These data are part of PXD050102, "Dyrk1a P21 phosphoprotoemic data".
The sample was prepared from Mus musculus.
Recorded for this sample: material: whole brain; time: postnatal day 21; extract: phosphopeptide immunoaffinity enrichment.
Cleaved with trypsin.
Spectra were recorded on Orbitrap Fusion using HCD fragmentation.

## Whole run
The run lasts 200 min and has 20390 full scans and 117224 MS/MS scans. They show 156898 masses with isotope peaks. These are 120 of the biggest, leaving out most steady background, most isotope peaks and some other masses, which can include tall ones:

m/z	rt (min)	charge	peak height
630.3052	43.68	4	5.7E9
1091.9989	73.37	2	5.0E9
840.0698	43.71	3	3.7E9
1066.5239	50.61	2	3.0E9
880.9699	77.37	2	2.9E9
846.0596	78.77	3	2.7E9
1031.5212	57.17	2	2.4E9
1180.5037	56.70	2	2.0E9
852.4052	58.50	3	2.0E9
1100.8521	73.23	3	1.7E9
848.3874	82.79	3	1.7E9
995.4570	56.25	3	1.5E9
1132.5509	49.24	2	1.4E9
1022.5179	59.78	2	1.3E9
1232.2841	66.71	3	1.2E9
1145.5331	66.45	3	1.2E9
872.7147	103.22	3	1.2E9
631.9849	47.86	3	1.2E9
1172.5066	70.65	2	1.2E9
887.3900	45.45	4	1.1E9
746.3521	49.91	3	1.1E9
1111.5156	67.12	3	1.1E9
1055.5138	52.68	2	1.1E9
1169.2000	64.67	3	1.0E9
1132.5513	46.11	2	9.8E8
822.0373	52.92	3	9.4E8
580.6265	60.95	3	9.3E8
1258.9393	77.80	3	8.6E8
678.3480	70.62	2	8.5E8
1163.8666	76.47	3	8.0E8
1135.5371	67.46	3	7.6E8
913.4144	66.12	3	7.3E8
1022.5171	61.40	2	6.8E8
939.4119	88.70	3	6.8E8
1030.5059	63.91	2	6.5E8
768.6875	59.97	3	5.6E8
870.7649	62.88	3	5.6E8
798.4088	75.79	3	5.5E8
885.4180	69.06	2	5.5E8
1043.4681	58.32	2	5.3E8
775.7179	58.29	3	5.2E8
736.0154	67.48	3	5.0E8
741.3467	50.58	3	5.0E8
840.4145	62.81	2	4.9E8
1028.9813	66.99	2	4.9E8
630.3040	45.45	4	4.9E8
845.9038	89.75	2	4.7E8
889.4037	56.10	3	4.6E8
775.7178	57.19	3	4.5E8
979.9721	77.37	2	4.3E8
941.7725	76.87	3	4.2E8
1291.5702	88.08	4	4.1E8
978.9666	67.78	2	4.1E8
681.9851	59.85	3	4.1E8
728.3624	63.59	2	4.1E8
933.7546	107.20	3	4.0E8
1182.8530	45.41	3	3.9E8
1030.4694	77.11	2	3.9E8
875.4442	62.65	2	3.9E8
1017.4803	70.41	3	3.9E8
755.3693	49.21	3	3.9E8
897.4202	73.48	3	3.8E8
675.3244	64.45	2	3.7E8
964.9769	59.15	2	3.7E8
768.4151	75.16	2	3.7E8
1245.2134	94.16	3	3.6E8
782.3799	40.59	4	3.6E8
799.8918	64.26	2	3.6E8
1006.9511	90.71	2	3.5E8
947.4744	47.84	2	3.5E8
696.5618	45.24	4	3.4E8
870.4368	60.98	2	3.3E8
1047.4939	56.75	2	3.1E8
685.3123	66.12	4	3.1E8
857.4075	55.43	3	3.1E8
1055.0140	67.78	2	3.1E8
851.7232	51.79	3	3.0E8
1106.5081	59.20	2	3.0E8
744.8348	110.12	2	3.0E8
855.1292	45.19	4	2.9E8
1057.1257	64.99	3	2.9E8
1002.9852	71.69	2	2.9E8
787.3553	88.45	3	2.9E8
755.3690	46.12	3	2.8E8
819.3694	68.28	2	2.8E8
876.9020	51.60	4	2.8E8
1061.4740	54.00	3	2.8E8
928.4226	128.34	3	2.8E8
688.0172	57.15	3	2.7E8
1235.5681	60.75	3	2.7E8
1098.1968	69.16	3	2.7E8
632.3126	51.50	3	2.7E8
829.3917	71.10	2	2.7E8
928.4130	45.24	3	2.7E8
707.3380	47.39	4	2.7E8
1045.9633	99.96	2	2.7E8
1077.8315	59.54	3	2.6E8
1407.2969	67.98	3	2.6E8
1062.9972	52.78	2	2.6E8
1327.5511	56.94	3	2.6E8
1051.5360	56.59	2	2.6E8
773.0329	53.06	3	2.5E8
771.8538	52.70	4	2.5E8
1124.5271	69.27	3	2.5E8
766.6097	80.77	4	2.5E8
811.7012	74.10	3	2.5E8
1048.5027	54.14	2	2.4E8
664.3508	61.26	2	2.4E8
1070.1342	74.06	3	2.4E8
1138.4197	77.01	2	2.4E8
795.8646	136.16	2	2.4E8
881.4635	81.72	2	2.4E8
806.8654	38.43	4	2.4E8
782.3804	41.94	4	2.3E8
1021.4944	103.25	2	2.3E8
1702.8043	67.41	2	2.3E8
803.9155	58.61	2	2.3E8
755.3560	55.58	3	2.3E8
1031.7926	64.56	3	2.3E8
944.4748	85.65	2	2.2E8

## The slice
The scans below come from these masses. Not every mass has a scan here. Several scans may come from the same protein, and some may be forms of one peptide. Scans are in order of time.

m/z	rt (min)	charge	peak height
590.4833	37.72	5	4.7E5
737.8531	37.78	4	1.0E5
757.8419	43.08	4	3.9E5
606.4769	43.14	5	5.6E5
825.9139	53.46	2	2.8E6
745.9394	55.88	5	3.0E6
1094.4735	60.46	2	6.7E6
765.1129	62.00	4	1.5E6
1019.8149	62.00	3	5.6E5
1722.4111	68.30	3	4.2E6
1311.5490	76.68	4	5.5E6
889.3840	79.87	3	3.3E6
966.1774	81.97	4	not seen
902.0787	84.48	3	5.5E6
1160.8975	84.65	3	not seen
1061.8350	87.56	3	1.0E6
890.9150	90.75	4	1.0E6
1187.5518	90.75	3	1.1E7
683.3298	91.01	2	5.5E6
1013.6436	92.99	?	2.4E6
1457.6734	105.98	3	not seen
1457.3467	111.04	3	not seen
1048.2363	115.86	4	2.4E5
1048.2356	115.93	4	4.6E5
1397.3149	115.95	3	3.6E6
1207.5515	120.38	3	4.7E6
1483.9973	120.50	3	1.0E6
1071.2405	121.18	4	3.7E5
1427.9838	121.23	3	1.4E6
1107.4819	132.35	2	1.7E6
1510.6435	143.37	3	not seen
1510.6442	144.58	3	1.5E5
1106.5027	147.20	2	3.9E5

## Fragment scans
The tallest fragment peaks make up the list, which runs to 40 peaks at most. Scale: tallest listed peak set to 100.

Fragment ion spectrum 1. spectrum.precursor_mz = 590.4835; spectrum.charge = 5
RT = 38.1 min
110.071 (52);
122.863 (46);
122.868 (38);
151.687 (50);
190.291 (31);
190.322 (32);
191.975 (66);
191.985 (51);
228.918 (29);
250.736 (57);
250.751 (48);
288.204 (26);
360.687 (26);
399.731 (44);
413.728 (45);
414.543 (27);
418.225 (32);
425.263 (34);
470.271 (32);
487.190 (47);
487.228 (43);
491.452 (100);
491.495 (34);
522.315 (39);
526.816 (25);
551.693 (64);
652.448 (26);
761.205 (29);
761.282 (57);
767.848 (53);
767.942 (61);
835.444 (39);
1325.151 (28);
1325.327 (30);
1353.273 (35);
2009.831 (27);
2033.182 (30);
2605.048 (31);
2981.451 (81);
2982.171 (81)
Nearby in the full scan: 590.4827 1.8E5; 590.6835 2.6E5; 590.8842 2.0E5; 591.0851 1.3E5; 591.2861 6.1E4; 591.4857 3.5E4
ID: [+304.2071]-QQQHLLQS[+79.9663]PVS[+79.9663]HHEPESPHLR (confidence 90%)
Source protein: Brefeldin A-inhibited guanine nucleotide-exchange protein 1 (Arfgef1, G3X9K3)
Peak annotations:
ion	m/z
y2	288.204
y3	425.263
y4	522.315
y7	835.444
y7++	418.225
b4++	413.728
b5++	470.271
b6++	526.816
immonium H	110.071

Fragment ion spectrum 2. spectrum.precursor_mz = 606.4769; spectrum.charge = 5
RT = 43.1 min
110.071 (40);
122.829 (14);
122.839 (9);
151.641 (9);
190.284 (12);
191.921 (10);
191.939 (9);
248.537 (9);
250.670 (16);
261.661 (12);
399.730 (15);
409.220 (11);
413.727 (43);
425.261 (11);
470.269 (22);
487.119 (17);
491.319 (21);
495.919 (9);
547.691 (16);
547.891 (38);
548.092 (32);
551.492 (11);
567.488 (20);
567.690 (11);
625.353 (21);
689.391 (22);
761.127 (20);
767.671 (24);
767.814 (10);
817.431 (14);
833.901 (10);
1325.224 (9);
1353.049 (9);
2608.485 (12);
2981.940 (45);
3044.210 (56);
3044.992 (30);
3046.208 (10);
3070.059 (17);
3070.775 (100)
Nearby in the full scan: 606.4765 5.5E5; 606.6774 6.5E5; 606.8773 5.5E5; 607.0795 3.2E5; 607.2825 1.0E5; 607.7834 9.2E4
Compared with scan 1, the neutral mass is about 79.97 Da heavier. Recurring here: scan 1's b4++, b5++ and y3.
ID: [+304.2071]-QQQHLLQS[+79.9663]PVS[+79.9663]HHEPES[+79.9663]PHLR (confidence 85%)
Source protein: Brefeldin A-inhibited guanine nucleotide-exchange protein 1 (Arfgef1, G3X9K3)
Peak annotations:
ion	m/z
y3	425.261
y4++	261.661
b3	689.391
b4++	413.727
b5++	470.269
y7-H3PO4	817.431
y7-H3PO4++	409.220
b8-H3PO4++	625.353
immonium H	110.071

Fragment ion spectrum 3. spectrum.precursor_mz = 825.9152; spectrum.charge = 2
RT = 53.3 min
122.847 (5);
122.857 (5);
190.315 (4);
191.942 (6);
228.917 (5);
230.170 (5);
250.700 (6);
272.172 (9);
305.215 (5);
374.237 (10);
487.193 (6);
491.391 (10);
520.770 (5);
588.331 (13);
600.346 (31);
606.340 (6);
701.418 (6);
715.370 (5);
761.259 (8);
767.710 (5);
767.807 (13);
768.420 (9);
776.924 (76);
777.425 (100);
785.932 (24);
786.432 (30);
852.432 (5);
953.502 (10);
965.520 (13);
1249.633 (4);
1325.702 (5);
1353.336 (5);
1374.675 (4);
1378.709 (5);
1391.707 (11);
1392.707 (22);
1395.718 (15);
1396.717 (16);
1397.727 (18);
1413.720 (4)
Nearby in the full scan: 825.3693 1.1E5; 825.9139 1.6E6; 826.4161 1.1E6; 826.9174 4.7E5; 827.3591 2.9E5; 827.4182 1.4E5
ID: [+304.2071]-S[+79.9663]VDIHDSIQPR (confidence 99%)
Source protein: Brefeldin A-inhibited guanine nucleotide-exchange protein 1 (Arfgef1, G3X9K3)
Peak annotations:
ion	m/z
y2	272.172
y5	600.346
y6	715.370
y7	852.432
y8	965.520
b3-H3PO4	588.331
b4-H3PO4	701.418
b6-H3PO4	953.502
b7-H3PO4++	520.770
prec-H3PO4++	776.924
cleaved tag	305.215
prec-H3PO4++ M+1	777.425

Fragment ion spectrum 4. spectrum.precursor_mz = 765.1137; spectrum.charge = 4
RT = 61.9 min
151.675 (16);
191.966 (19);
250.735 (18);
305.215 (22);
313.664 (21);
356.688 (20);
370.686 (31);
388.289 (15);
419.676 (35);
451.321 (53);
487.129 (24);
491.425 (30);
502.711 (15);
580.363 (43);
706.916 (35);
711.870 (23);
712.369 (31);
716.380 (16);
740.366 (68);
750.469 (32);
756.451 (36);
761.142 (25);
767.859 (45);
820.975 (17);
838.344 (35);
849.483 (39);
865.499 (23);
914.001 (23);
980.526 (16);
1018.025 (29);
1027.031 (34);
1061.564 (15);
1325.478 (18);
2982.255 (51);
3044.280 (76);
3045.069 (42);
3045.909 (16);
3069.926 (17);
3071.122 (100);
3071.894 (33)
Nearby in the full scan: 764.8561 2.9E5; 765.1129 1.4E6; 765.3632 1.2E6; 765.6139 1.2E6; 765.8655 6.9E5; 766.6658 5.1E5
ID: [+304.2071]-HS[+79.9663]DNPS[+79.9663]EEGEVK[+304.2071]DDGLEK[+304.2071] (confidence 99%)
Source protein: Chromodomain-helicase-DNA-binding protein 2 (Chd2, E9PZM4)
Peak annotations:
ion	m/z
y1	451.321
y2	580.363
y4	750.469
y5	865.499
y6	980.526
y7++	706.916
y8++	756.451
y9++	820.975
y10++	849.483
y11++	914.001
b4	838.344
b4++	419.676
y14-H3PO4++	1061.564
b3-H3PO4++	313.664
b4-H3PO4	740.366
b4-H3PO4++	370.686
b6-H3PO4++	502.711
cleaved tag	305.215

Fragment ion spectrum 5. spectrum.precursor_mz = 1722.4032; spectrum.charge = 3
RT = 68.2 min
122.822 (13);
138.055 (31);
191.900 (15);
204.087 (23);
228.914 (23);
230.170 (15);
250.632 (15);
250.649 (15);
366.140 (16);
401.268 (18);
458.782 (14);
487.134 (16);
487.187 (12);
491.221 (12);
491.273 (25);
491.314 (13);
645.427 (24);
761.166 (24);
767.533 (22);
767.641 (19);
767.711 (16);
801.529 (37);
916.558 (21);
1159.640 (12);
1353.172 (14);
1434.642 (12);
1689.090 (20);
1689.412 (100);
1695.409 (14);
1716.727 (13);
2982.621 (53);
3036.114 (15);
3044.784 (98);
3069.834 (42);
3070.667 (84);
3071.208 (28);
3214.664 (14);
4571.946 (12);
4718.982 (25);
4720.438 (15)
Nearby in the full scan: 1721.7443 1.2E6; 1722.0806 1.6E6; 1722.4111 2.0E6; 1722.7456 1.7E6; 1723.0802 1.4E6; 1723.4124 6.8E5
ID: [+304.2071]-S[+79.9663]AAGSEK[+304.2071]EEEPEEEEEEEEEYDEEEEEEDDDRPPK[+304.2071] with an M+2 precursor (confidence 30%); [+304.2071]-SAAGS[+79.9663]EK[+304.2071]EEEPEEEEEEEEEYDEEEEEEDDDRPPK[+304.2071] with an M+2 precursor (confidence 25%); [+304.2071]-SAAGSEK[+304.2071]EEEPEEEEEEEEEY[+79.9663]DEEEEEEDDDRPPK[+304.2071] with an M+2 precursor (confidence 5%)
Same sequence; the site is what is uncertain.
Source protein: Transcription elongation factor SPT5 (Supt5h, O55201), if the peptide is right
Peak annotations, assuming the first:
ion	m/z
y3	645.427
y4	801.529
y4++	401.268
y5	916.558
y5++	458.782
prec-H3PO4+++	1689.090
prec-H3PO4+++ M+1	1689.412

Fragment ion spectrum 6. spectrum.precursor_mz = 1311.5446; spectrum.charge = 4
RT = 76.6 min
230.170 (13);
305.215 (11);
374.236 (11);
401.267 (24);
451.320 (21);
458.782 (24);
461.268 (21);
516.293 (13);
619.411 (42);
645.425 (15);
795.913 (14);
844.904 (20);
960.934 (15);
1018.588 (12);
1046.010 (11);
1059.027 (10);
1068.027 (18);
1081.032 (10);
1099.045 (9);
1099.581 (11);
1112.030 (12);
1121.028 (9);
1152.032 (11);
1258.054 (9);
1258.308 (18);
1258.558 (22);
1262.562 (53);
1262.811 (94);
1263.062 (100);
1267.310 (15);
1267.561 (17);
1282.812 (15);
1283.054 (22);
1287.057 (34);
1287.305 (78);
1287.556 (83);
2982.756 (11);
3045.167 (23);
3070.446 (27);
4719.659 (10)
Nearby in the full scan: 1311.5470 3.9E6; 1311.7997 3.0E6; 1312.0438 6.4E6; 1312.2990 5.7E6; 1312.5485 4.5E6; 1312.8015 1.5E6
ID: [+304.2071]-S[+79.9663]AAGS[+79.9663]EK[+304.2071]EEEPEEEEEEEEEYDEEEEEEDDDRPPK[+304.2071] (confidence 60%)
Source protein: Transcription elongation factor SPT5 (Supt5h, O55201), if the peptide is right
Peak annotations:
ion	m/z
y1	451.320
y3	645.425
y4++	401.267
y5++	458.782
y6++	516.293
y13++	960.934
b10-H3PO4++	844.904
prec-H3PO4++++	1287.057
cleaved tag	305.215
prec-H3PO4++++ M+1	1287.305
prec-H3PO4++++ M+2	1287.556

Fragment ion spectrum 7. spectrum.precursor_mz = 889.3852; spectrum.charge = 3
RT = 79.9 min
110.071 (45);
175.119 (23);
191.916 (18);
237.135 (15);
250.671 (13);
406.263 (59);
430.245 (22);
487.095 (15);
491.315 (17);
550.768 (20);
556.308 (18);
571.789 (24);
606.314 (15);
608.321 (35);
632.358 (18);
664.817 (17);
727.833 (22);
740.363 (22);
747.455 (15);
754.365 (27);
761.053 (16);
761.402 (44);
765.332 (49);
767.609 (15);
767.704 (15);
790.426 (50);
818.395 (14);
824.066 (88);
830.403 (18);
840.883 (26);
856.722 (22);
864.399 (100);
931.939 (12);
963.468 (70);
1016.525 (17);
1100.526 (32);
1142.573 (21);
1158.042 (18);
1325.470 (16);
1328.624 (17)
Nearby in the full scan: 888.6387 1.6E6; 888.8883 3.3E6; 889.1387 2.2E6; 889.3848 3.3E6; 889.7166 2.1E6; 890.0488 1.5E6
ID: [+304.2071]-TSDLS[+79.9663]PEGS[+79.9663]PMHVVC[+57.0215]SQQSR (confidence 99%)
Source protein: Protein-associating with the carboxyl-terminal domain of ezrin (Scyl3, Q9DBQ7)
Peak annotations:
ion	m/z
y1	175.119
y6	765.332
y7	864.399
y8	963.468
y9	1100.526
y9++	550.768
y11	1328.624
y11++	664.817
b1	406.263
b3	608.321
y13-H3PO4++	727.833
y15-H3PO4++	840.883
b5-H3PO4	790.426
b7-H3PO4	1016.525
prec-H3PO4+++	856.722
int(HV)	237.135
immonium H	110.071

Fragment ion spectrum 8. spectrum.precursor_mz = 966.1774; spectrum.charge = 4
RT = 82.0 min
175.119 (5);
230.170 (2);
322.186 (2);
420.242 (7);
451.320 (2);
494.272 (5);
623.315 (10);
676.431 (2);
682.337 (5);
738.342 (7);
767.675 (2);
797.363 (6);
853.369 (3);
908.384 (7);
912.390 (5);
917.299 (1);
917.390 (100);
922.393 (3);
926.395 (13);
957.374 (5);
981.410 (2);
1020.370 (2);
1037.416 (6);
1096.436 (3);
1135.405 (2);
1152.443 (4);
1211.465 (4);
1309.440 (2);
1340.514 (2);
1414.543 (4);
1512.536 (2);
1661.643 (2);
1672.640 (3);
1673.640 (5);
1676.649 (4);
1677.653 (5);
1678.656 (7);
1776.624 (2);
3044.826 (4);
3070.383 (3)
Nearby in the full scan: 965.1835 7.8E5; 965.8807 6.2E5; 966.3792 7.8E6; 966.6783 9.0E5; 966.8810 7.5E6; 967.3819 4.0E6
ID: [+304.2071]-C[+57.0215]TGLDFSFERSEELDVNAFEDIMAFY[+79.9663]ESR (confidence 85%)
Source protein: Isoform 2 of Unconventional myosin-IXb (Myo9b, Q9QY06-2) (or a close relative)
Peak annotations:
ion	m/z
y1	175.119
y8	1096.436
y9	1211.465
y10	1340.514
y13	1672.640
y22+++	926.395
b3	623.315

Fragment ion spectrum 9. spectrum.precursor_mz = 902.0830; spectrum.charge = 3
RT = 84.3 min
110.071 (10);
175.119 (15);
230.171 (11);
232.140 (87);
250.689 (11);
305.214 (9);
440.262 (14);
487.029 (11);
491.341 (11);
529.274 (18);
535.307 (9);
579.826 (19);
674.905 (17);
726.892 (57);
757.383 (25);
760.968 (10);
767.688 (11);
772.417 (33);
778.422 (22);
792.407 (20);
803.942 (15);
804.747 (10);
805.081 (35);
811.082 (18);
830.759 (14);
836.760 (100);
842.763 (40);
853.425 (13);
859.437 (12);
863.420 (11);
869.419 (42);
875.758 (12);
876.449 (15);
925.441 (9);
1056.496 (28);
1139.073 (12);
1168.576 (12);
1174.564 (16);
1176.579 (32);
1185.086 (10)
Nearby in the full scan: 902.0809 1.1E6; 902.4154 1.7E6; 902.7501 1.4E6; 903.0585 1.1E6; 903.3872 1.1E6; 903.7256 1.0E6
ID: [+304.2071]-TEQELPRPQS[+79.9663]PSDLDS[+79.9663]LDGR (confidence 90%)
Source protein: Atrophin-1 (Atn1, O35126)
Peak annotations:
ion	m/z
y1	175.119
y2	232.140
b2	535.307
b4	792.407
b7++	579.826
b13++	925.441
y5-H3PO4	529.274
y7-H3PO4	757.383
y10-H3PO4	1056.496
b10-H3PO4++	726.892
b13-H3PO4++	876.449
prec-H3PO4+++	869.419
cleaved tag	305.214

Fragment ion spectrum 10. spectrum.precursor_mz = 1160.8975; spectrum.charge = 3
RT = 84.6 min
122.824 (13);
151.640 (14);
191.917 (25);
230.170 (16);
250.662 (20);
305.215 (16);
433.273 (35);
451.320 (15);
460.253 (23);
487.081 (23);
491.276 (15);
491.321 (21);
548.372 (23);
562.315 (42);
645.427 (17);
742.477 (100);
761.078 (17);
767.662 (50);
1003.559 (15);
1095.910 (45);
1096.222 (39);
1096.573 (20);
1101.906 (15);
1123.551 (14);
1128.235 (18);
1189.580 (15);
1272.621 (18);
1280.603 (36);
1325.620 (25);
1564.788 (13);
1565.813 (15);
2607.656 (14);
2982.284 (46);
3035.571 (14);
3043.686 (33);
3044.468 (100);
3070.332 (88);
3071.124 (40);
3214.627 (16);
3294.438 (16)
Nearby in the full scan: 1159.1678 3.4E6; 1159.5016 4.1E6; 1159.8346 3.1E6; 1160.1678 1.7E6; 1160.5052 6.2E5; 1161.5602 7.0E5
ID: [+304.2071]-QEPAEEYEPPESPVPPARS[+79.9663]PS[+79.9663]PPPK[+304.2071] (confidence 50%); [+304.2071]-QEPAEEYEPPES[+79.9663]PVPPARSPS[+79.9663]PPPK[+304.2071] (confidence 25%); [+304.2071]-QEPAEEYEPPES[+79.9663]PVPPARS[+79.9663]PSPPPK[+304.2071] (confidence 15%)
Same sequence; the site is what is uncertain.
Source protein: Atrophin-1 (Atn1, O35126)
Peak annotations, assuming the first:
ion	m/z
y1	451.320
y2	548.372
y3	645.427
y4	742.477
b1	433.273
b2	562.315
b8	1280.603
prec-H3PO4+++	1128.235
cleaved tag	305.215

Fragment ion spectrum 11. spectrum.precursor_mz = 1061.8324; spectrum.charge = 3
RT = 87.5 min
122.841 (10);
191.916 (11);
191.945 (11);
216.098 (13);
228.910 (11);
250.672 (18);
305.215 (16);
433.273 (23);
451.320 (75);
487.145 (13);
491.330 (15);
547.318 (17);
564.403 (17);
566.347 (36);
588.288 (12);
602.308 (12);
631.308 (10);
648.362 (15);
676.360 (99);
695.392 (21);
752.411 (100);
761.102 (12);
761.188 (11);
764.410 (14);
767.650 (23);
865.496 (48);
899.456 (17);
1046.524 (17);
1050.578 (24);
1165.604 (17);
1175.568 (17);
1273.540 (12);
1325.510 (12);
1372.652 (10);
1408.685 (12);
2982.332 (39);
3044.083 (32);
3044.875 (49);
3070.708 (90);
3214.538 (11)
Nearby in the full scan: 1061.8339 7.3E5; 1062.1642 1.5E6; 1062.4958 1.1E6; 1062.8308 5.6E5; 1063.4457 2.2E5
ID: [+304.2071]-QNEPGS[+79.9663]FESQSSLDQNGQLGEDK[+304.2071] with an M+1 precursor (confidence 98%)
Source protein: Capping protein-inhibiting regulator of actin dynamics (Cracd, Q5PR69)
Peak annotations:
ion	m/z
y1	451.320
y2	566.347
y3	695.392
y4	752.411
y5	865.496
y7	1050.578
b1	433.273
b2	547.318
b3	676.360
b8	1273.540
b6-H3PO4	899.456
b7-H3PO4	1046.524
b8-H3PO4	1175.568
a3	648.362
int(SQ)	216.098
cleaved tag	305.215

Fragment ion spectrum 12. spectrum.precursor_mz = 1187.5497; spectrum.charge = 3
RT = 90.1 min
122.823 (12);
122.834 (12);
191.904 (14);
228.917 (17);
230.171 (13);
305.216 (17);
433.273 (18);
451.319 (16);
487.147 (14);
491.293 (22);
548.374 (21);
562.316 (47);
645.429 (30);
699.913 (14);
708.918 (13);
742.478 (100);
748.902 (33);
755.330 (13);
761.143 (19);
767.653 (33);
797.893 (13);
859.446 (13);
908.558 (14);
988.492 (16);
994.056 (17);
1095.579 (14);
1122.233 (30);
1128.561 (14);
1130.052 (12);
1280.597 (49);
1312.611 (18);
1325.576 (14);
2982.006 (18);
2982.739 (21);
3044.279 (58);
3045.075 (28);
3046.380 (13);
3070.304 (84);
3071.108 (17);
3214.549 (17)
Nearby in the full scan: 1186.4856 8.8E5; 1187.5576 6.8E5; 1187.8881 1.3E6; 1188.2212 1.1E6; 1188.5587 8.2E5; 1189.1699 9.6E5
ID: [+304.2071]-QEPAEEYEPPES[+79.9663]PVPPARS[+79.9663]PS[+79.9663]PPPK[+304.2071] (confidence 80%)
Source protein: Atrophin-1 (Atn1, O35126), if the peptide is right
Peak annotations:
ion	m/z
y1	451.319
y2	548.374
y3	645.429
y4	742.478
y11++	797.893
b1	433.273
b2	562.316
b5	859.446
b6	988.492
b8	1280.597
y6-H3PO4	908.558
y8-NH3	1312.611
y11-H3PO4++	748.902
cleaved tag	305.216

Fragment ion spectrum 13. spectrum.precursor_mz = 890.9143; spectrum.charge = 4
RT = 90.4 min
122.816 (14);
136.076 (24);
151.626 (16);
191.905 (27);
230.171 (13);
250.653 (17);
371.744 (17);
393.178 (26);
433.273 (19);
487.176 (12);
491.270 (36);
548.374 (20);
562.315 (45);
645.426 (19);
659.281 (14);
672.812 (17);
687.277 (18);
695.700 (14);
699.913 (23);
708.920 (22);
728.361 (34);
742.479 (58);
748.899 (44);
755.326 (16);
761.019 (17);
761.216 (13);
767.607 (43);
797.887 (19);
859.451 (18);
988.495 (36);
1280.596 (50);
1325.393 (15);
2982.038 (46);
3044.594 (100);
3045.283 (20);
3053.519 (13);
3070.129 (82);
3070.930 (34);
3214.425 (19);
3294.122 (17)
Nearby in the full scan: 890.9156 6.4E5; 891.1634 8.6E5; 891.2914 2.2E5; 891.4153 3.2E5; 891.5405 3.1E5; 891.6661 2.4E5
ID: [+304.2071]-QEPAEEYEPPES[+79.9663]PVPPARS[+79.9663]PS[+79.9663]PPPK[+304.2071] (confidence 80%)
Source protein: Atrophin-1 (Atn1, O35126), if the peptide is right
Peak annotations:
ion	m/z
y2	548.374
y3	645.426
y4	742.479
y4++	371.744
y11++	797.887
y17+++	761.019
b1	433.273
b2	562.315
b5	859.451
b6	988.495
b8	1280.596
y11-H3PO4++	748.899
int(PPES[+79.9663]PV)	687.277
immonium Y	136.076

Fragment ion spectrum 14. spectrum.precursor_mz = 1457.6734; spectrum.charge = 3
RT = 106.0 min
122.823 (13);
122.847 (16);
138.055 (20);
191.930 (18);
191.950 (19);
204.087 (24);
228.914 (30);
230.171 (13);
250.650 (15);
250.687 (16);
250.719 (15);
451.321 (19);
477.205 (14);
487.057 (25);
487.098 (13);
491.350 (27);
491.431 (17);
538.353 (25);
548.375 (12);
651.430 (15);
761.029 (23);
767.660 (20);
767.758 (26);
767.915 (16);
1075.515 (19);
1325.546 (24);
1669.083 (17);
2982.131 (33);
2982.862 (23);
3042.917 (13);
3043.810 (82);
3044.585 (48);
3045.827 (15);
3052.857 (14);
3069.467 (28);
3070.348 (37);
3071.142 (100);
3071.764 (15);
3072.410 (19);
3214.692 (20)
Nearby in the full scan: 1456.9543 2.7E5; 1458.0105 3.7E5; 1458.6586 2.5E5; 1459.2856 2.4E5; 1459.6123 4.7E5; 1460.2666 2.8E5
ID: [+304.2071]-SLQDDTEPENGSDISSAENEQTEADQATAAET[+79.9663]LSK[+304.2071] with an M+1 precursor (confidence 20%); [+304.2071]-SLQDDT[+79.9663]EPENGSDISSAENEQTEADQATAAETLSK[+304.2071] with an M+1 precursor (confidence 15%); [+304.2071]-SLQDDT[+79.9663]EPEN[+0.9840]GSDISSAENEQTEADQATAAETLSK[+304.2071] (confidence 10%); [+304.2071]-S[+79.9663]LQDDTEPENGSDISSAENEQTEADQATAAETLSK[+304.2071] with an M+1 precursor (confidence 5%)
Source protein: Brefeldin A-inhibited guanine nucleotide-exchange protein 1 (Arfgef1, G3X9K3), if the peptide is right
Peak annotations, assuming the first:
ion	m/z
y1	451.321
y2	538.353
y3	651.430
b7-H2O	1075.515

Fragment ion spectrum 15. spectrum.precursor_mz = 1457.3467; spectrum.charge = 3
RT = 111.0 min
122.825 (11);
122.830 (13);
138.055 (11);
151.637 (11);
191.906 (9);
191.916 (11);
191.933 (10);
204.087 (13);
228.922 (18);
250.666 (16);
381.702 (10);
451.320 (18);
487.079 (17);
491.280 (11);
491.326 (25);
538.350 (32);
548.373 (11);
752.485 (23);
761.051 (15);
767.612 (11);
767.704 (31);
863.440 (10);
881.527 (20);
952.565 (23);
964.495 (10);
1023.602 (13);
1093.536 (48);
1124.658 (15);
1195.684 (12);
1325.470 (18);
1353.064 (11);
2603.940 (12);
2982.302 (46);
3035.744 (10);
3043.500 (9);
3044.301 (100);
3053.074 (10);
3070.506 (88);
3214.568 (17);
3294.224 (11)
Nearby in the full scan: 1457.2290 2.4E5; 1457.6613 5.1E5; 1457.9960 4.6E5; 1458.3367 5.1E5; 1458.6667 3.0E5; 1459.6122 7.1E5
ID: [+304.2071]-SLQDDTEPENGS[+79.9663]DISSAENEQTEADQATAAETLSK[+304.2071] (confidence 30%); [+304.2071]-SLQDDTEPENGSDIS[+79.9663]SAENEQTEADQATAAETLSK[+304.2071] (confidence 25%); [+304.2071]-SLQDDTEPENGSDISS[+79.9663]AENEQTEADQATAAETLSK[+304.2071] (confidence 25%); [+304.2071]-SLQDDTEPENGSDISSAENEQT[+79.9663]EADQATAAETLSK[+304.2071] (confidence 10%)
Same sequence; the site is what is uncertain.
Source protein: Brefeldin A-inhibited guanine nucleotide-exchange protein 1 (Arfgef1, G3X9K3)
Peak annotations, assuming the first:
ion	m/z
y1	451.320
y2	538.350
y4	752.485
y5	881.527
y6	952.565
y7	1023.602
y8	1124.658
y9	1195.684
b5	863.440
b6	964.495
b7	1093.536

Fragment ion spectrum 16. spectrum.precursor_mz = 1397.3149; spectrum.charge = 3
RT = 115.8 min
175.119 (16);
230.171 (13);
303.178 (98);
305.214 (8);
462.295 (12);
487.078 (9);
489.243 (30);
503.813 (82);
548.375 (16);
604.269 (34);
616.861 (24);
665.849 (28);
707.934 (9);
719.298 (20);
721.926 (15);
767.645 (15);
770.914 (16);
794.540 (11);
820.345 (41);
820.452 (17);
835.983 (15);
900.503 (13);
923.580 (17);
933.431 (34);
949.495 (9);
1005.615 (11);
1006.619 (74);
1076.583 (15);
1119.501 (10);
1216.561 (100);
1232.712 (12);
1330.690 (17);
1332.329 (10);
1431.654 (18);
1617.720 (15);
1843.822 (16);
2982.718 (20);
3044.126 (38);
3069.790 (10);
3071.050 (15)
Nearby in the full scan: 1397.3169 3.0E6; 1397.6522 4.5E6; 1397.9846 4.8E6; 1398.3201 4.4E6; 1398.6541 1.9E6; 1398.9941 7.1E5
ID: [+304.2071]-GK[+304.2071]ET[+79.9663]PEPLVEEGPQS[+79.9663]PEGESQPWLTDDADQR (confidence 99%)
Source protein: Capping protein-inhibiting regulator of actin dynamics (Cracd, Q5PR69)
Peak annotations:
ion	m/z
y1	175.119
y2	303.178
y4	489.243
y5	604.269
y6	719.298
y7	820.345
y8	933.431
y9	1119.501
y10	1216.561
y12	1431.654
y14	1617.720
y16	1843.822
b2	794.540
b3	923.580
b3++	462.295
b6	1330.690
b6++	665.849
b8++	770.914
b9++	820.452
b11++	949.495
b4-H3PO4	1006.619
b4-H3PO4++	503.813
b6-H3PO4	1232.712
b6-H3PO4++	616.861
b8-H3PO4++	721.926
b10-H3PO4++	835.983
b11-H3PO4++	900.503
cleaved tag	305.214

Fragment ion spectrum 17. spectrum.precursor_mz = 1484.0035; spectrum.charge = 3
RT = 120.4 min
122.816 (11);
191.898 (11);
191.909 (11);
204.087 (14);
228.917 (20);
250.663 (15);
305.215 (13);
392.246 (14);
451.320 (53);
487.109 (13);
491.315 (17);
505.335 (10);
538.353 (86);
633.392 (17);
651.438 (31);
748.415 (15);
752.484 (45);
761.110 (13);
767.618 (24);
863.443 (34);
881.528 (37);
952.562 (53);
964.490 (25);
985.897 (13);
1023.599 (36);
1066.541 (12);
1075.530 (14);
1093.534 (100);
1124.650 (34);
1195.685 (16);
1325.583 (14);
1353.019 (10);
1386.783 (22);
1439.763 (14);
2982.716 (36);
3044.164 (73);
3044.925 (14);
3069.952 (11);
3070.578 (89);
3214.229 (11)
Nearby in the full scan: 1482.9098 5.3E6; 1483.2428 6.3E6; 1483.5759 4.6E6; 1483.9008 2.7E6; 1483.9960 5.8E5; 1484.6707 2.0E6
ID: [+304.2071]-SLQDDTEPENGS[+79.9663]DIS[+79.9663]SAENEQTEADQATAAETLSK[+304.2071] (confidence 20%); [+304.2071]-SLQDDTEPENGS[+79.9663]DISS[+79.9663]AENEQTEADQATAAETLSK[+304.2071] (confidence 20%); [+304.2071]-SLQDDTEPENGSDIS[+79.9663]S[+79.9663]AENEQTEADQATAAETLSK[+304.2071] (confidence 15%); [+304.2071]-SLQDDTEPENGS[+79.9663]DISSAENEQT[+79.9663]EADQATAAETLSK[+304.2071] (confidence 10%)
Same sequence; the site is what is uncertain.
Source protein: Brefeldin A-inhibited guanine nucleotide-exchange protein 1 (Arfgef1, G3X9K3), if the peptide is right
Peak annotations, assuming the first:
ion	m/z
y1	451.320
y2	538.353
y3	651.438
y4	752.484
y5	881.528
y6	952.562
y7	1023.599
y8	1124.650
y9	1195.685
b1	392.246
b2	505.335
b3	633.392
b4	748.415
b5	863.443
b6	964.490
b7	1093.534
b7-H2O	1075.530
cleaved tag	305.215

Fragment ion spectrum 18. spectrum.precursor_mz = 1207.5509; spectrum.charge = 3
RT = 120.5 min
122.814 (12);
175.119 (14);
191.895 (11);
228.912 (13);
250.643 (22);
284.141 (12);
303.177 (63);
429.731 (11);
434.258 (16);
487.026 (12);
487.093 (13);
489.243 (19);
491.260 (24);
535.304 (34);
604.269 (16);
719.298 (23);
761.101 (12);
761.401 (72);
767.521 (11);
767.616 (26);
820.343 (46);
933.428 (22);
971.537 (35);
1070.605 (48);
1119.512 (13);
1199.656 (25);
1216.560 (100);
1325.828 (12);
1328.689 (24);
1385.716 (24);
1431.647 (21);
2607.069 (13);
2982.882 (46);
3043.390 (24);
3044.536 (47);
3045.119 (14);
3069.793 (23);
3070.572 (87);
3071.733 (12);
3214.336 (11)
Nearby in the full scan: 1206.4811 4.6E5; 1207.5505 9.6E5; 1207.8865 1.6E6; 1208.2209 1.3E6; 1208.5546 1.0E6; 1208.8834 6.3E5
Relative to scan 16, this peptide measures about 569.29 Da lighter. The peaks in common include that scan's y4, y5, y6, y7, y8, y9, y10 and y12. Moved by the same mass: that scan's b6 to 761.401 (b4 here).
ID: [+304.2071]-ETPEPLVEEGPQS[+79.9663]PEGESQPWLTDDADQR (confidence 98%)
Source protein: Capping protein-inhibiting regulator of actin dynamics (Cracd, Q5PR69)
Peak annotations:
ion	m/z
y1	175.119
y2	303.177
y4	489.243
y5	604.269
y6	719.298
y7	820.343
y8	933.428
y9	1119.512
y10	1216.560
y12	1431.647
b1	434.258
b2	535.304
b4	761.401
b6	971.537
b7	1070.605
b8	1199.656
b9	1328.689
b10	1385.716
int(PW)	284.141

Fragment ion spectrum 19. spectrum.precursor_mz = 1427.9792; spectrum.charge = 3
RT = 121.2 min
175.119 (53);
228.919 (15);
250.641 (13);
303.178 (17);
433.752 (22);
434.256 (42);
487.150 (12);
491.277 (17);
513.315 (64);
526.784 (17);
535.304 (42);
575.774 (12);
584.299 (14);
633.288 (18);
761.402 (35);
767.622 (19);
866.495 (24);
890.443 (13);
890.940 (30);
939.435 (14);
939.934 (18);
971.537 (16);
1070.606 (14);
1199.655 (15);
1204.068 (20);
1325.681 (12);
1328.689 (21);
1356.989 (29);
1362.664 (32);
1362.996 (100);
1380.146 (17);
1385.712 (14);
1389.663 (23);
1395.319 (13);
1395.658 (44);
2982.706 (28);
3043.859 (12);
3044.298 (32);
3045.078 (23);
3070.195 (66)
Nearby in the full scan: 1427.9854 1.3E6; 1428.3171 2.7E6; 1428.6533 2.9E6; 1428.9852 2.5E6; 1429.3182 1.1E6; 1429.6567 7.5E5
Compared with scan 18, the neutral mass is about 661.28 Da heavier. Shared peaks include that scan's b4, b6, b7, b8, b9, b10, y1 and y2.
ID: [+304.2071]-ETPEPLVEEGPQS[+79.9663]PEGESQPWLTDDADQRS[+79.9663]PLQR (confidence 90%)
Source protein: Capping protein-inhibiting regulator of actin dynamics (Cracd, Q5PR69)
Peak annotations:
ion	m/z
y1	175.119
y2	303.178
y4	513.315
y9++	575.774
y10++	633.288
y15++	939.435
b1	434.256
b2	535.304
b4	761.402
b6	971.537
b7	1070.606
b8	1199.655
b9	1328.689
b10	1385.712
y7-H3PO4	866.495
y7-H3PO4++	433.752
y9-H3PO4++	526.784
y10-H3PO4++	584.299
y15-H3PO4++	890.443
y21-H3PO4++	1204.068
prec-H3PO4+++	1395.319
y15++ M+1	939.934
prec-H3PO4+++ M+1	1395.658

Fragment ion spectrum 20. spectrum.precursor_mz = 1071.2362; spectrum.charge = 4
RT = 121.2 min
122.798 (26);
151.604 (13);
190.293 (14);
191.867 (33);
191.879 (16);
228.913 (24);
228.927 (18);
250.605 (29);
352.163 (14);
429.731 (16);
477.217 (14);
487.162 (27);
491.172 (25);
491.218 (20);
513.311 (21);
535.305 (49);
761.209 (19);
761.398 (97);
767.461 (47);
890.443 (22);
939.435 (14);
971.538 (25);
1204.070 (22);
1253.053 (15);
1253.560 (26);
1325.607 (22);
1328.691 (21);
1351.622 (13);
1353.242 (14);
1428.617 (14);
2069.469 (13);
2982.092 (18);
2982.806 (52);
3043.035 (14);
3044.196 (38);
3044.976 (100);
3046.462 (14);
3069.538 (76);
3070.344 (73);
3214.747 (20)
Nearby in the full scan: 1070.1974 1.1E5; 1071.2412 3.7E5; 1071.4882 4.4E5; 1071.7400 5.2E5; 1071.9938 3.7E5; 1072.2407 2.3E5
Same neutral mass as scan 19, in a different charge state and at about the same time. Recurring here: scan 19's b2, b4, b6, b9, y4 and y15++.
ID: [+304.2071]-ETPEPLVEEGPQS[+79.9663]PEGESQPWLTDDADQRS[+79.9663]PLQR (confidence 55%); [+304.2071]-ETPEPLVEEGPQS[+79.9663]PEGESQPWLT[+79.9663]DDADQRSPLQR (confidence 5%)
Same sequence; the site is what is uncertain.
Source protein: Capping protein-inhibiting regulator of actin dynamics (Cracd, Q5PR69), if the peptide is right
Peak annotations, assuming the first:
ion	m/z
y4	513.311
y15++	939.435
y21++	1253.053
b2	535.305
b4	761.398
b6	971.538
b9	1328.691
y15-H3PO4++	890.443
y21-H3PO4++	1204.070
y25-H3PO4++	1428.617
y21++ M+1	1253.560

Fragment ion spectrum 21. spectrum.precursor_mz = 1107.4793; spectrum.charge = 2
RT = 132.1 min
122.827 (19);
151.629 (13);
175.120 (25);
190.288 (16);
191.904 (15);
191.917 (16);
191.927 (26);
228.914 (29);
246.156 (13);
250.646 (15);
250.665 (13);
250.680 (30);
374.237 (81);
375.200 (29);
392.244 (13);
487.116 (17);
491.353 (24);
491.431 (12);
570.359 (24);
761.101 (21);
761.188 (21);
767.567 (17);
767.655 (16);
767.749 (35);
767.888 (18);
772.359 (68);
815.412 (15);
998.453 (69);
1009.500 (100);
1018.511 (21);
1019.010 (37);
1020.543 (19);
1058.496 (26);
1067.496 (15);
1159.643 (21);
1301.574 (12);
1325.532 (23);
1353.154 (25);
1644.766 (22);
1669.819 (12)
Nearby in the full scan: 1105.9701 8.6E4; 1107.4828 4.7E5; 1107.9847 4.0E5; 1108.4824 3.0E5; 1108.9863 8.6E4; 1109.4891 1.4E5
ID: [+304.2071]-S[+79.9663]PVFSFS[+79.9663]PEPGAGDEAR (confidence 95%); [+304.2071]-S[+79.9663]PVFS[+79.9663]FSPEPGAGDEAR (confidence 5%)
Same sequence; the site is what is uncertain.
Source protein: Serine/threonine-protein kinase BRSK1 (Brsk1, Q5RJI5)
Peak annotations, assuming the first:
ion	m/z
y1	175.120
y2	246.156
y3	375.200
y8	772.359
y10	998.453
b4	815.412
y13-H3PO4	1301.574
y16-H3PO4	1644.766
b3-H3PO4	570.359
prec-H3PO4++	1058.496

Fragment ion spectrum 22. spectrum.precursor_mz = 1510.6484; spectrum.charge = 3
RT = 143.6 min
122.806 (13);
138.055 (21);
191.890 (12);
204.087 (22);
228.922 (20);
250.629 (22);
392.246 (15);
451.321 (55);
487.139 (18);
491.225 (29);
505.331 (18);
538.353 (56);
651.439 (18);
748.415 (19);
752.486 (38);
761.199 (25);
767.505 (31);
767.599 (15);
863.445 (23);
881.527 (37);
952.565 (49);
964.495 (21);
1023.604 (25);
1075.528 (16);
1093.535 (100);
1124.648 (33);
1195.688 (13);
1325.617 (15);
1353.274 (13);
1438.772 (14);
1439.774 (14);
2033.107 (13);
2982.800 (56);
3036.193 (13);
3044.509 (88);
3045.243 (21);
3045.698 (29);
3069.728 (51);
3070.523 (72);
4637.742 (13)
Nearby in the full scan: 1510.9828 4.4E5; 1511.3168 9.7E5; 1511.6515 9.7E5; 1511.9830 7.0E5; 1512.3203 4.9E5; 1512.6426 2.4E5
ID: [+304.2071]-SLQDDTEPENGS[+79.9663]DIS[+79.9663]S[+79.9663]AENEQTEADQATAAETLSK[+304.2071] (confidence 30%); [+304.2071]-SLQDDTEPENGS[+79.9663]DIS[+79.9663]SAENEQT[+79.9663]EADQATAAETLSK[+304.2071] (confidence 20%); [+304.2071]-SLQDDTEPENGS[+79.9663]DISS[+79.9663]AENEQT[+79.9663]EADQATAAETLSK[+304.2071] (confidence 20%); [+304.2071]-SLQDDTEPENGSDIS[+79.9663]S[+79.9663]AENEQT[+79.9663]EADQATAAETLSK[+304.2071] (confidence 15%)
Same sequence; the site is what is uncertain.
Source protein: Brefeldin A-inhibited guanine nucleotide-exchange protein 1 (Arfgef1, G3X9K3), if the peptide is right
Peak annotations, assuming the first:
ion	m/z
y1	451.321
y2	538.353
y3	651.439
y4	752.486
y5	881.527
y6	952.565
y7	1023.604
y8	1124.648
y9	1195.688
y11	1438.772
b1	392.246
b2	505.331
b4	748.415
b5	863.445
b6	964.495
b7	1093.535
b7-H2O	1075.528
y11 M+1	1439.774

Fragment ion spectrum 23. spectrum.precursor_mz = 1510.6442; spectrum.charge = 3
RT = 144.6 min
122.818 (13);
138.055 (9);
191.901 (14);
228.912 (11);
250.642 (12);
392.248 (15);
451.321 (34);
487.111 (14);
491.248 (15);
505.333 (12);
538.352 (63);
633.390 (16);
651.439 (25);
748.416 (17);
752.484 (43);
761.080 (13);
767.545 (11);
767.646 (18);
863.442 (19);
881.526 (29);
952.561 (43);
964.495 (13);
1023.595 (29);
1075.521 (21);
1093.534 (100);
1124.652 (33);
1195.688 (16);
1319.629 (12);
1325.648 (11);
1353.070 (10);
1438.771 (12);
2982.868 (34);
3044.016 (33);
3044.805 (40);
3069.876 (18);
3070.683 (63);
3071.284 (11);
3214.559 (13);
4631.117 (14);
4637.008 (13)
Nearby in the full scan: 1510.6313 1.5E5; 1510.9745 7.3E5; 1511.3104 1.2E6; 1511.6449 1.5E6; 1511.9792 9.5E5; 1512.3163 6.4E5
ID: [+304.2071]-SLQDDTEPENGS[+79.9663]DIS[+79.9663]S[+79.9663]AENEQTEADQATAAETLSK[+304.2071] (confidence 35%); [+304.2071]-SLQDDTEPENGS[+79.9663]DIS[+79.9663]SAENEQT[+79.9663]EADQATAAETLSK[+304.2071] (confidence 20%); [+304.2071]-SLQDDTEPENGS[+79.9663]DISS[+79.9663]AENEQT[+79.9663]EADQATAAETLSK[+304.2071] (confidence 20%); [+304.2071]-SLQDDTEPENGSDIS[+79.9663]S[+79.9663]AENEQT[+79.9663]EADQATAAETLSK[+304.2071] (confidence 15%)
Same sequence; the site is what is uncertain.
Source protein: Brefeldin A-inhibited guanine nucleotide-exchange protein 1 (Arfgef1, G3X9K3)
Peak annotations, assuming the first:
ion	m/z
y1	451.321
y2	538.352
y3	651.439
y4	752.484
y5	881.526
y6	952.561
y7	1023.595
y8	1124.652
y9	1195.688
y11	1438.771
b1	392.248
b2	505.333
b3	633.390
b4	748.416
b5	863.442
b6	964.495
b7	1093.534
b9	1319.629
b7-H2O	1075.521

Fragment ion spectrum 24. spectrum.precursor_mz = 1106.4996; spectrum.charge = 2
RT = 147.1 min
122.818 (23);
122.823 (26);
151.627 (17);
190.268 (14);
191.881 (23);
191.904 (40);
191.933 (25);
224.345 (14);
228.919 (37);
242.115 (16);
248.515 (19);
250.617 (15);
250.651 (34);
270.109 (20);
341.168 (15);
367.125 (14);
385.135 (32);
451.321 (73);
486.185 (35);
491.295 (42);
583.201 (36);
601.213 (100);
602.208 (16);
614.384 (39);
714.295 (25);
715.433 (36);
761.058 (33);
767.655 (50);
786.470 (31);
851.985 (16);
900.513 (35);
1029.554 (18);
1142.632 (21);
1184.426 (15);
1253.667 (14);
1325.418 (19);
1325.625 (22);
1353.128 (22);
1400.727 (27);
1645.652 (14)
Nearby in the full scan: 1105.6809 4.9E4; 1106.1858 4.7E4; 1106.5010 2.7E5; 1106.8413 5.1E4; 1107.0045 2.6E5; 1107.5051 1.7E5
ID: [+42.0106]-GS[+79.9663]TDTDIEELENATYK[+304.2071] (confidence 50%); [+42.0106]-GST[+79.9663]DTDIEELENATYK[+304.2071] (confidence 35%); [+42.0106]-GSTDT[+79.9663]DIEELENATYK[+304.2071] (confidence 10%)
Same sequence; the site is what is uncertain.
Source protein: Dual specificity calcium/calmodulin-dependent 3',5'-cyclic nucleotide phosphodiesterase 1A (Pde1a, Q61481)
Peak annotations, assuming the first:
ion	m/z
y1	451.321
y2	614.384
y3	715.433
y4	786.470
y5	900.513
y6	1029.554
y7	1142.632
y9	1400.727
y8-H2O	1253.667
b3-H3PO4	270.109
b4-H3PO4	385.135
b5-H3PO4	486.185
b6-H3PO4	601.213
b7-H3PO4	714.295

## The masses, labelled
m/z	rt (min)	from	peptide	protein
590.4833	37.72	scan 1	[+304.2071]-QQQHLLQS[+79.9663]PVS[+79.9663]HHEPESPHLR	Arfgef1
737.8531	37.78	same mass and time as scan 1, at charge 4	[+304.2071]-QQQHLLQS[+79.9663]PVS[+79.9663]HHEPESPHLR	Arfgef1
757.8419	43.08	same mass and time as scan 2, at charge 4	[+304.2071]-QQQHLLQS[+79.9663]PVS[+79.9663]HHEPES[+79.9663]PHLR	Arfgef1
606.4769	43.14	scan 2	[+304.2071]-QQQHLLQS[+79.9663]PVS[+79.9663]HHEPES[+79.9663]PHLR	Arfgef1
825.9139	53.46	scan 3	[+304.2071]-S[+79.9663]VDIHDSIQPR	Arfgef1
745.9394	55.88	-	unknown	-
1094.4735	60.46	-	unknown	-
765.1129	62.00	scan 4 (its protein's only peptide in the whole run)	[+304.2071]-HS[+79.9663]DNPS[+79.9663]EEGEVK[+304.2071]DDGLEK[+304.2071]	Chd2 (rests on one peptide)
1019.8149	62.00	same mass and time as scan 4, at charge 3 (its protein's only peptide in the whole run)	[+304.2071]-HS[+79.9663]DNPS[+79.9663]EEGEVK[+304.2071]DDGLEK[+304.2071]	Chd2 (rests on one peptide)
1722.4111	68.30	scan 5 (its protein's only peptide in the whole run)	[+304.2071]-S[+79.9663]AAGSEK[+304.2071]EEEPEEEEEEEEEYDEEEEEEDDDRPPK[+304.2071] with an M+2 precursor (only a guess)	Supt5h, if the peptide is right (rests on one peptide)
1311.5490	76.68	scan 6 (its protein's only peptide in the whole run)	[+304.2071]-S[+79.9663]AAGS[+79.9663]EK[+304.2071]EEEPEEEEEEEEEYDEEEEEEDDDRPPK[+304.2071] (uncertain)	Supt5h, if the peptide is right (rests on one peptide)
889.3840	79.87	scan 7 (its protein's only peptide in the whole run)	[+304.2071]-TSDLS[+79.9663]PEGS[+79.9663]PMHVVC[+57.0215]SQQSR	Scyl3 (rests on one peptide)
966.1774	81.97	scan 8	[+304.2071]-C[+57.0215]TGLDFSFERSEELDVNAFEDIMAFY[+79.9663]ESR	Myo9b (or a close relative)
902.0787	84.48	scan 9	[+304.2071]-TEQELPRPQS[+79.9663]PSDLDS[+79.9663]LDGR	Atn1
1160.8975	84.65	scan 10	[+304.2071]-QEPAEEYEPPESPVPPARS[+79.9663]PS[+79.9663]PPPK[+304.2071] (site uncertain)	Atn1
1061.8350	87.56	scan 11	[+304.2071]-QNEPGS[+79.9663]FESQSSLDQNGQLGEDK[+304.2071] with an M+1 precursor	Cracd
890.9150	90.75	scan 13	[+304.2071]-QEPAEEYEPPES[+79.9663]PVPPARS[+79.9663]PS[+79.9663]PPPK[+304.2071] (uncertain)	Atn1, if the peptide is right
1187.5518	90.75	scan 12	[+304.2071]-QEPAEEYEPPES[+79.9663]PVPPARS[+79.9663]PS[+79.9663]PPPK[+304.2071] (uncertain)	Atn1, if the peptide is right
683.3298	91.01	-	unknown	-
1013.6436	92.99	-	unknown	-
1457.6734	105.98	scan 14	[+304.2071]-SLQDDTEPENGSDISSAENEQTEADQATAAET[+79.9663]LSK[+304.2071] with an M+1 precursor (only a guess)	Arfgef1, if the peptide is right
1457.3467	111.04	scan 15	[+304.2071]-SLQDDTEPENGS[+79.9663]DISSAENEQTEADQATAAETLSK[+304.2071] (site uncertain)	Arfgef1
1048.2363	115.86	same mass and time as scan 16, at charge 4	[+304.2071]-GK[+304.2071]ET[+79.9663]PEPLVEEGPQS[+79.9663]PEGESQPWLTDDADQR	Cracd
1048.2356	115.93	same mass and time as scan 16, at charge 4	[+304.2071]-GK[+304.2071]ET[+79.9663]PEPLVEEGPQS[+79.9663]PEGESQPWLTDDADQR	Cracd
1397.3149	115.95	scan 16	[+304.2071]-GK[+304.2071]ET[+79.9663]PEPLVEEGPQS[+79.9663]PEGESQPWLTDDADQR	Cracd
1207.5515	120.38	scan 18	[+304.2071]-ETPEPLVEEGPQS[+79.9663]PEGESQPWLTDDADQR	Cracd
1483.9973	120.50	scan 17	[+304.2071]-SLQDDTEPENGS[+79.9663]DIS[+79.9663]SAENEQTEADQATAAETLSK[+304.2071] (only a guess)	Arfgef1, if the peptide is right
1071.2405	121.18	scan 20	[+304.2071]-ETPEPLVEEGPQS[+79.9663]PEGESQPWLTDDADQRS[+79.9663]PLQR (uncertain)	Cracd, if the peptide is right
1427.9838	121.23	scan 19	[+304.2071]-ETPEPLVEEGPQS[+79.9663]PEGESQPWLTDDADQRS[+79.9663]PLQR	Cracd
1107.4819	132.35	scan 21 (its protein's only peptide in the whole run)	[+304.2071]-S[+79.9663]PVFSFS[+79.9663]PEPGAGDEAR (site uncertain)	Brsk1 (rests on one peptide)
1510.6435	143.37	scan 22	[+304.2071]-SLQDDTEPENGS[+79.9663]DIS[+79.9663]S[+79.9663]AENEQTEADQATAAETLSK[+304.2071] (only a guess)	Arfgef1, if the peptide is right
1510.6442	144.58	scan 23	[+304.2071]-SLQDDTEPENGS[+79.9663]DIS[+79.9663]S[+79.9663]AENEQTEADQATAAETLSK[+304.2071] (site uncertain)	Arfgef1
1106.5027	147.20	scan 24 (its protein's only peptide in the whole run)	[+42.0106]-GS[+79.9663]TDTDIEELENATYK[+304.2071] (site uncertain)	Pde1a (rests on one peptide)

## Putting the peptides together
- Scans 1, 2, 3, 15 and 23: 3 peptides of Brefeldin A-inhibited guanine nucleotide-exchange protein 1 (Arfgef1, G3X9K3). These scans cover residues 227-247, 275-309 and 1566-1576 of its 1846 residues. Scans 14, 17 and 22 may belong here too.
- Scans 9 and 10: 2 peptides of Atrophin-1 (Atn1, O35126). These scans cover residues 92-111 and 713-737 of its 1175 residues. Scans 12 and 13 may belong here too.
- Scans 11, 16, 18 and 19: 4 peptides of Capping protein-inhibiting regulator of actin dynamics (Cracd, Q5PR69). These scans cover residues 182-204 and 479-514 of its 1291 residues. Scan 20 may belong here too.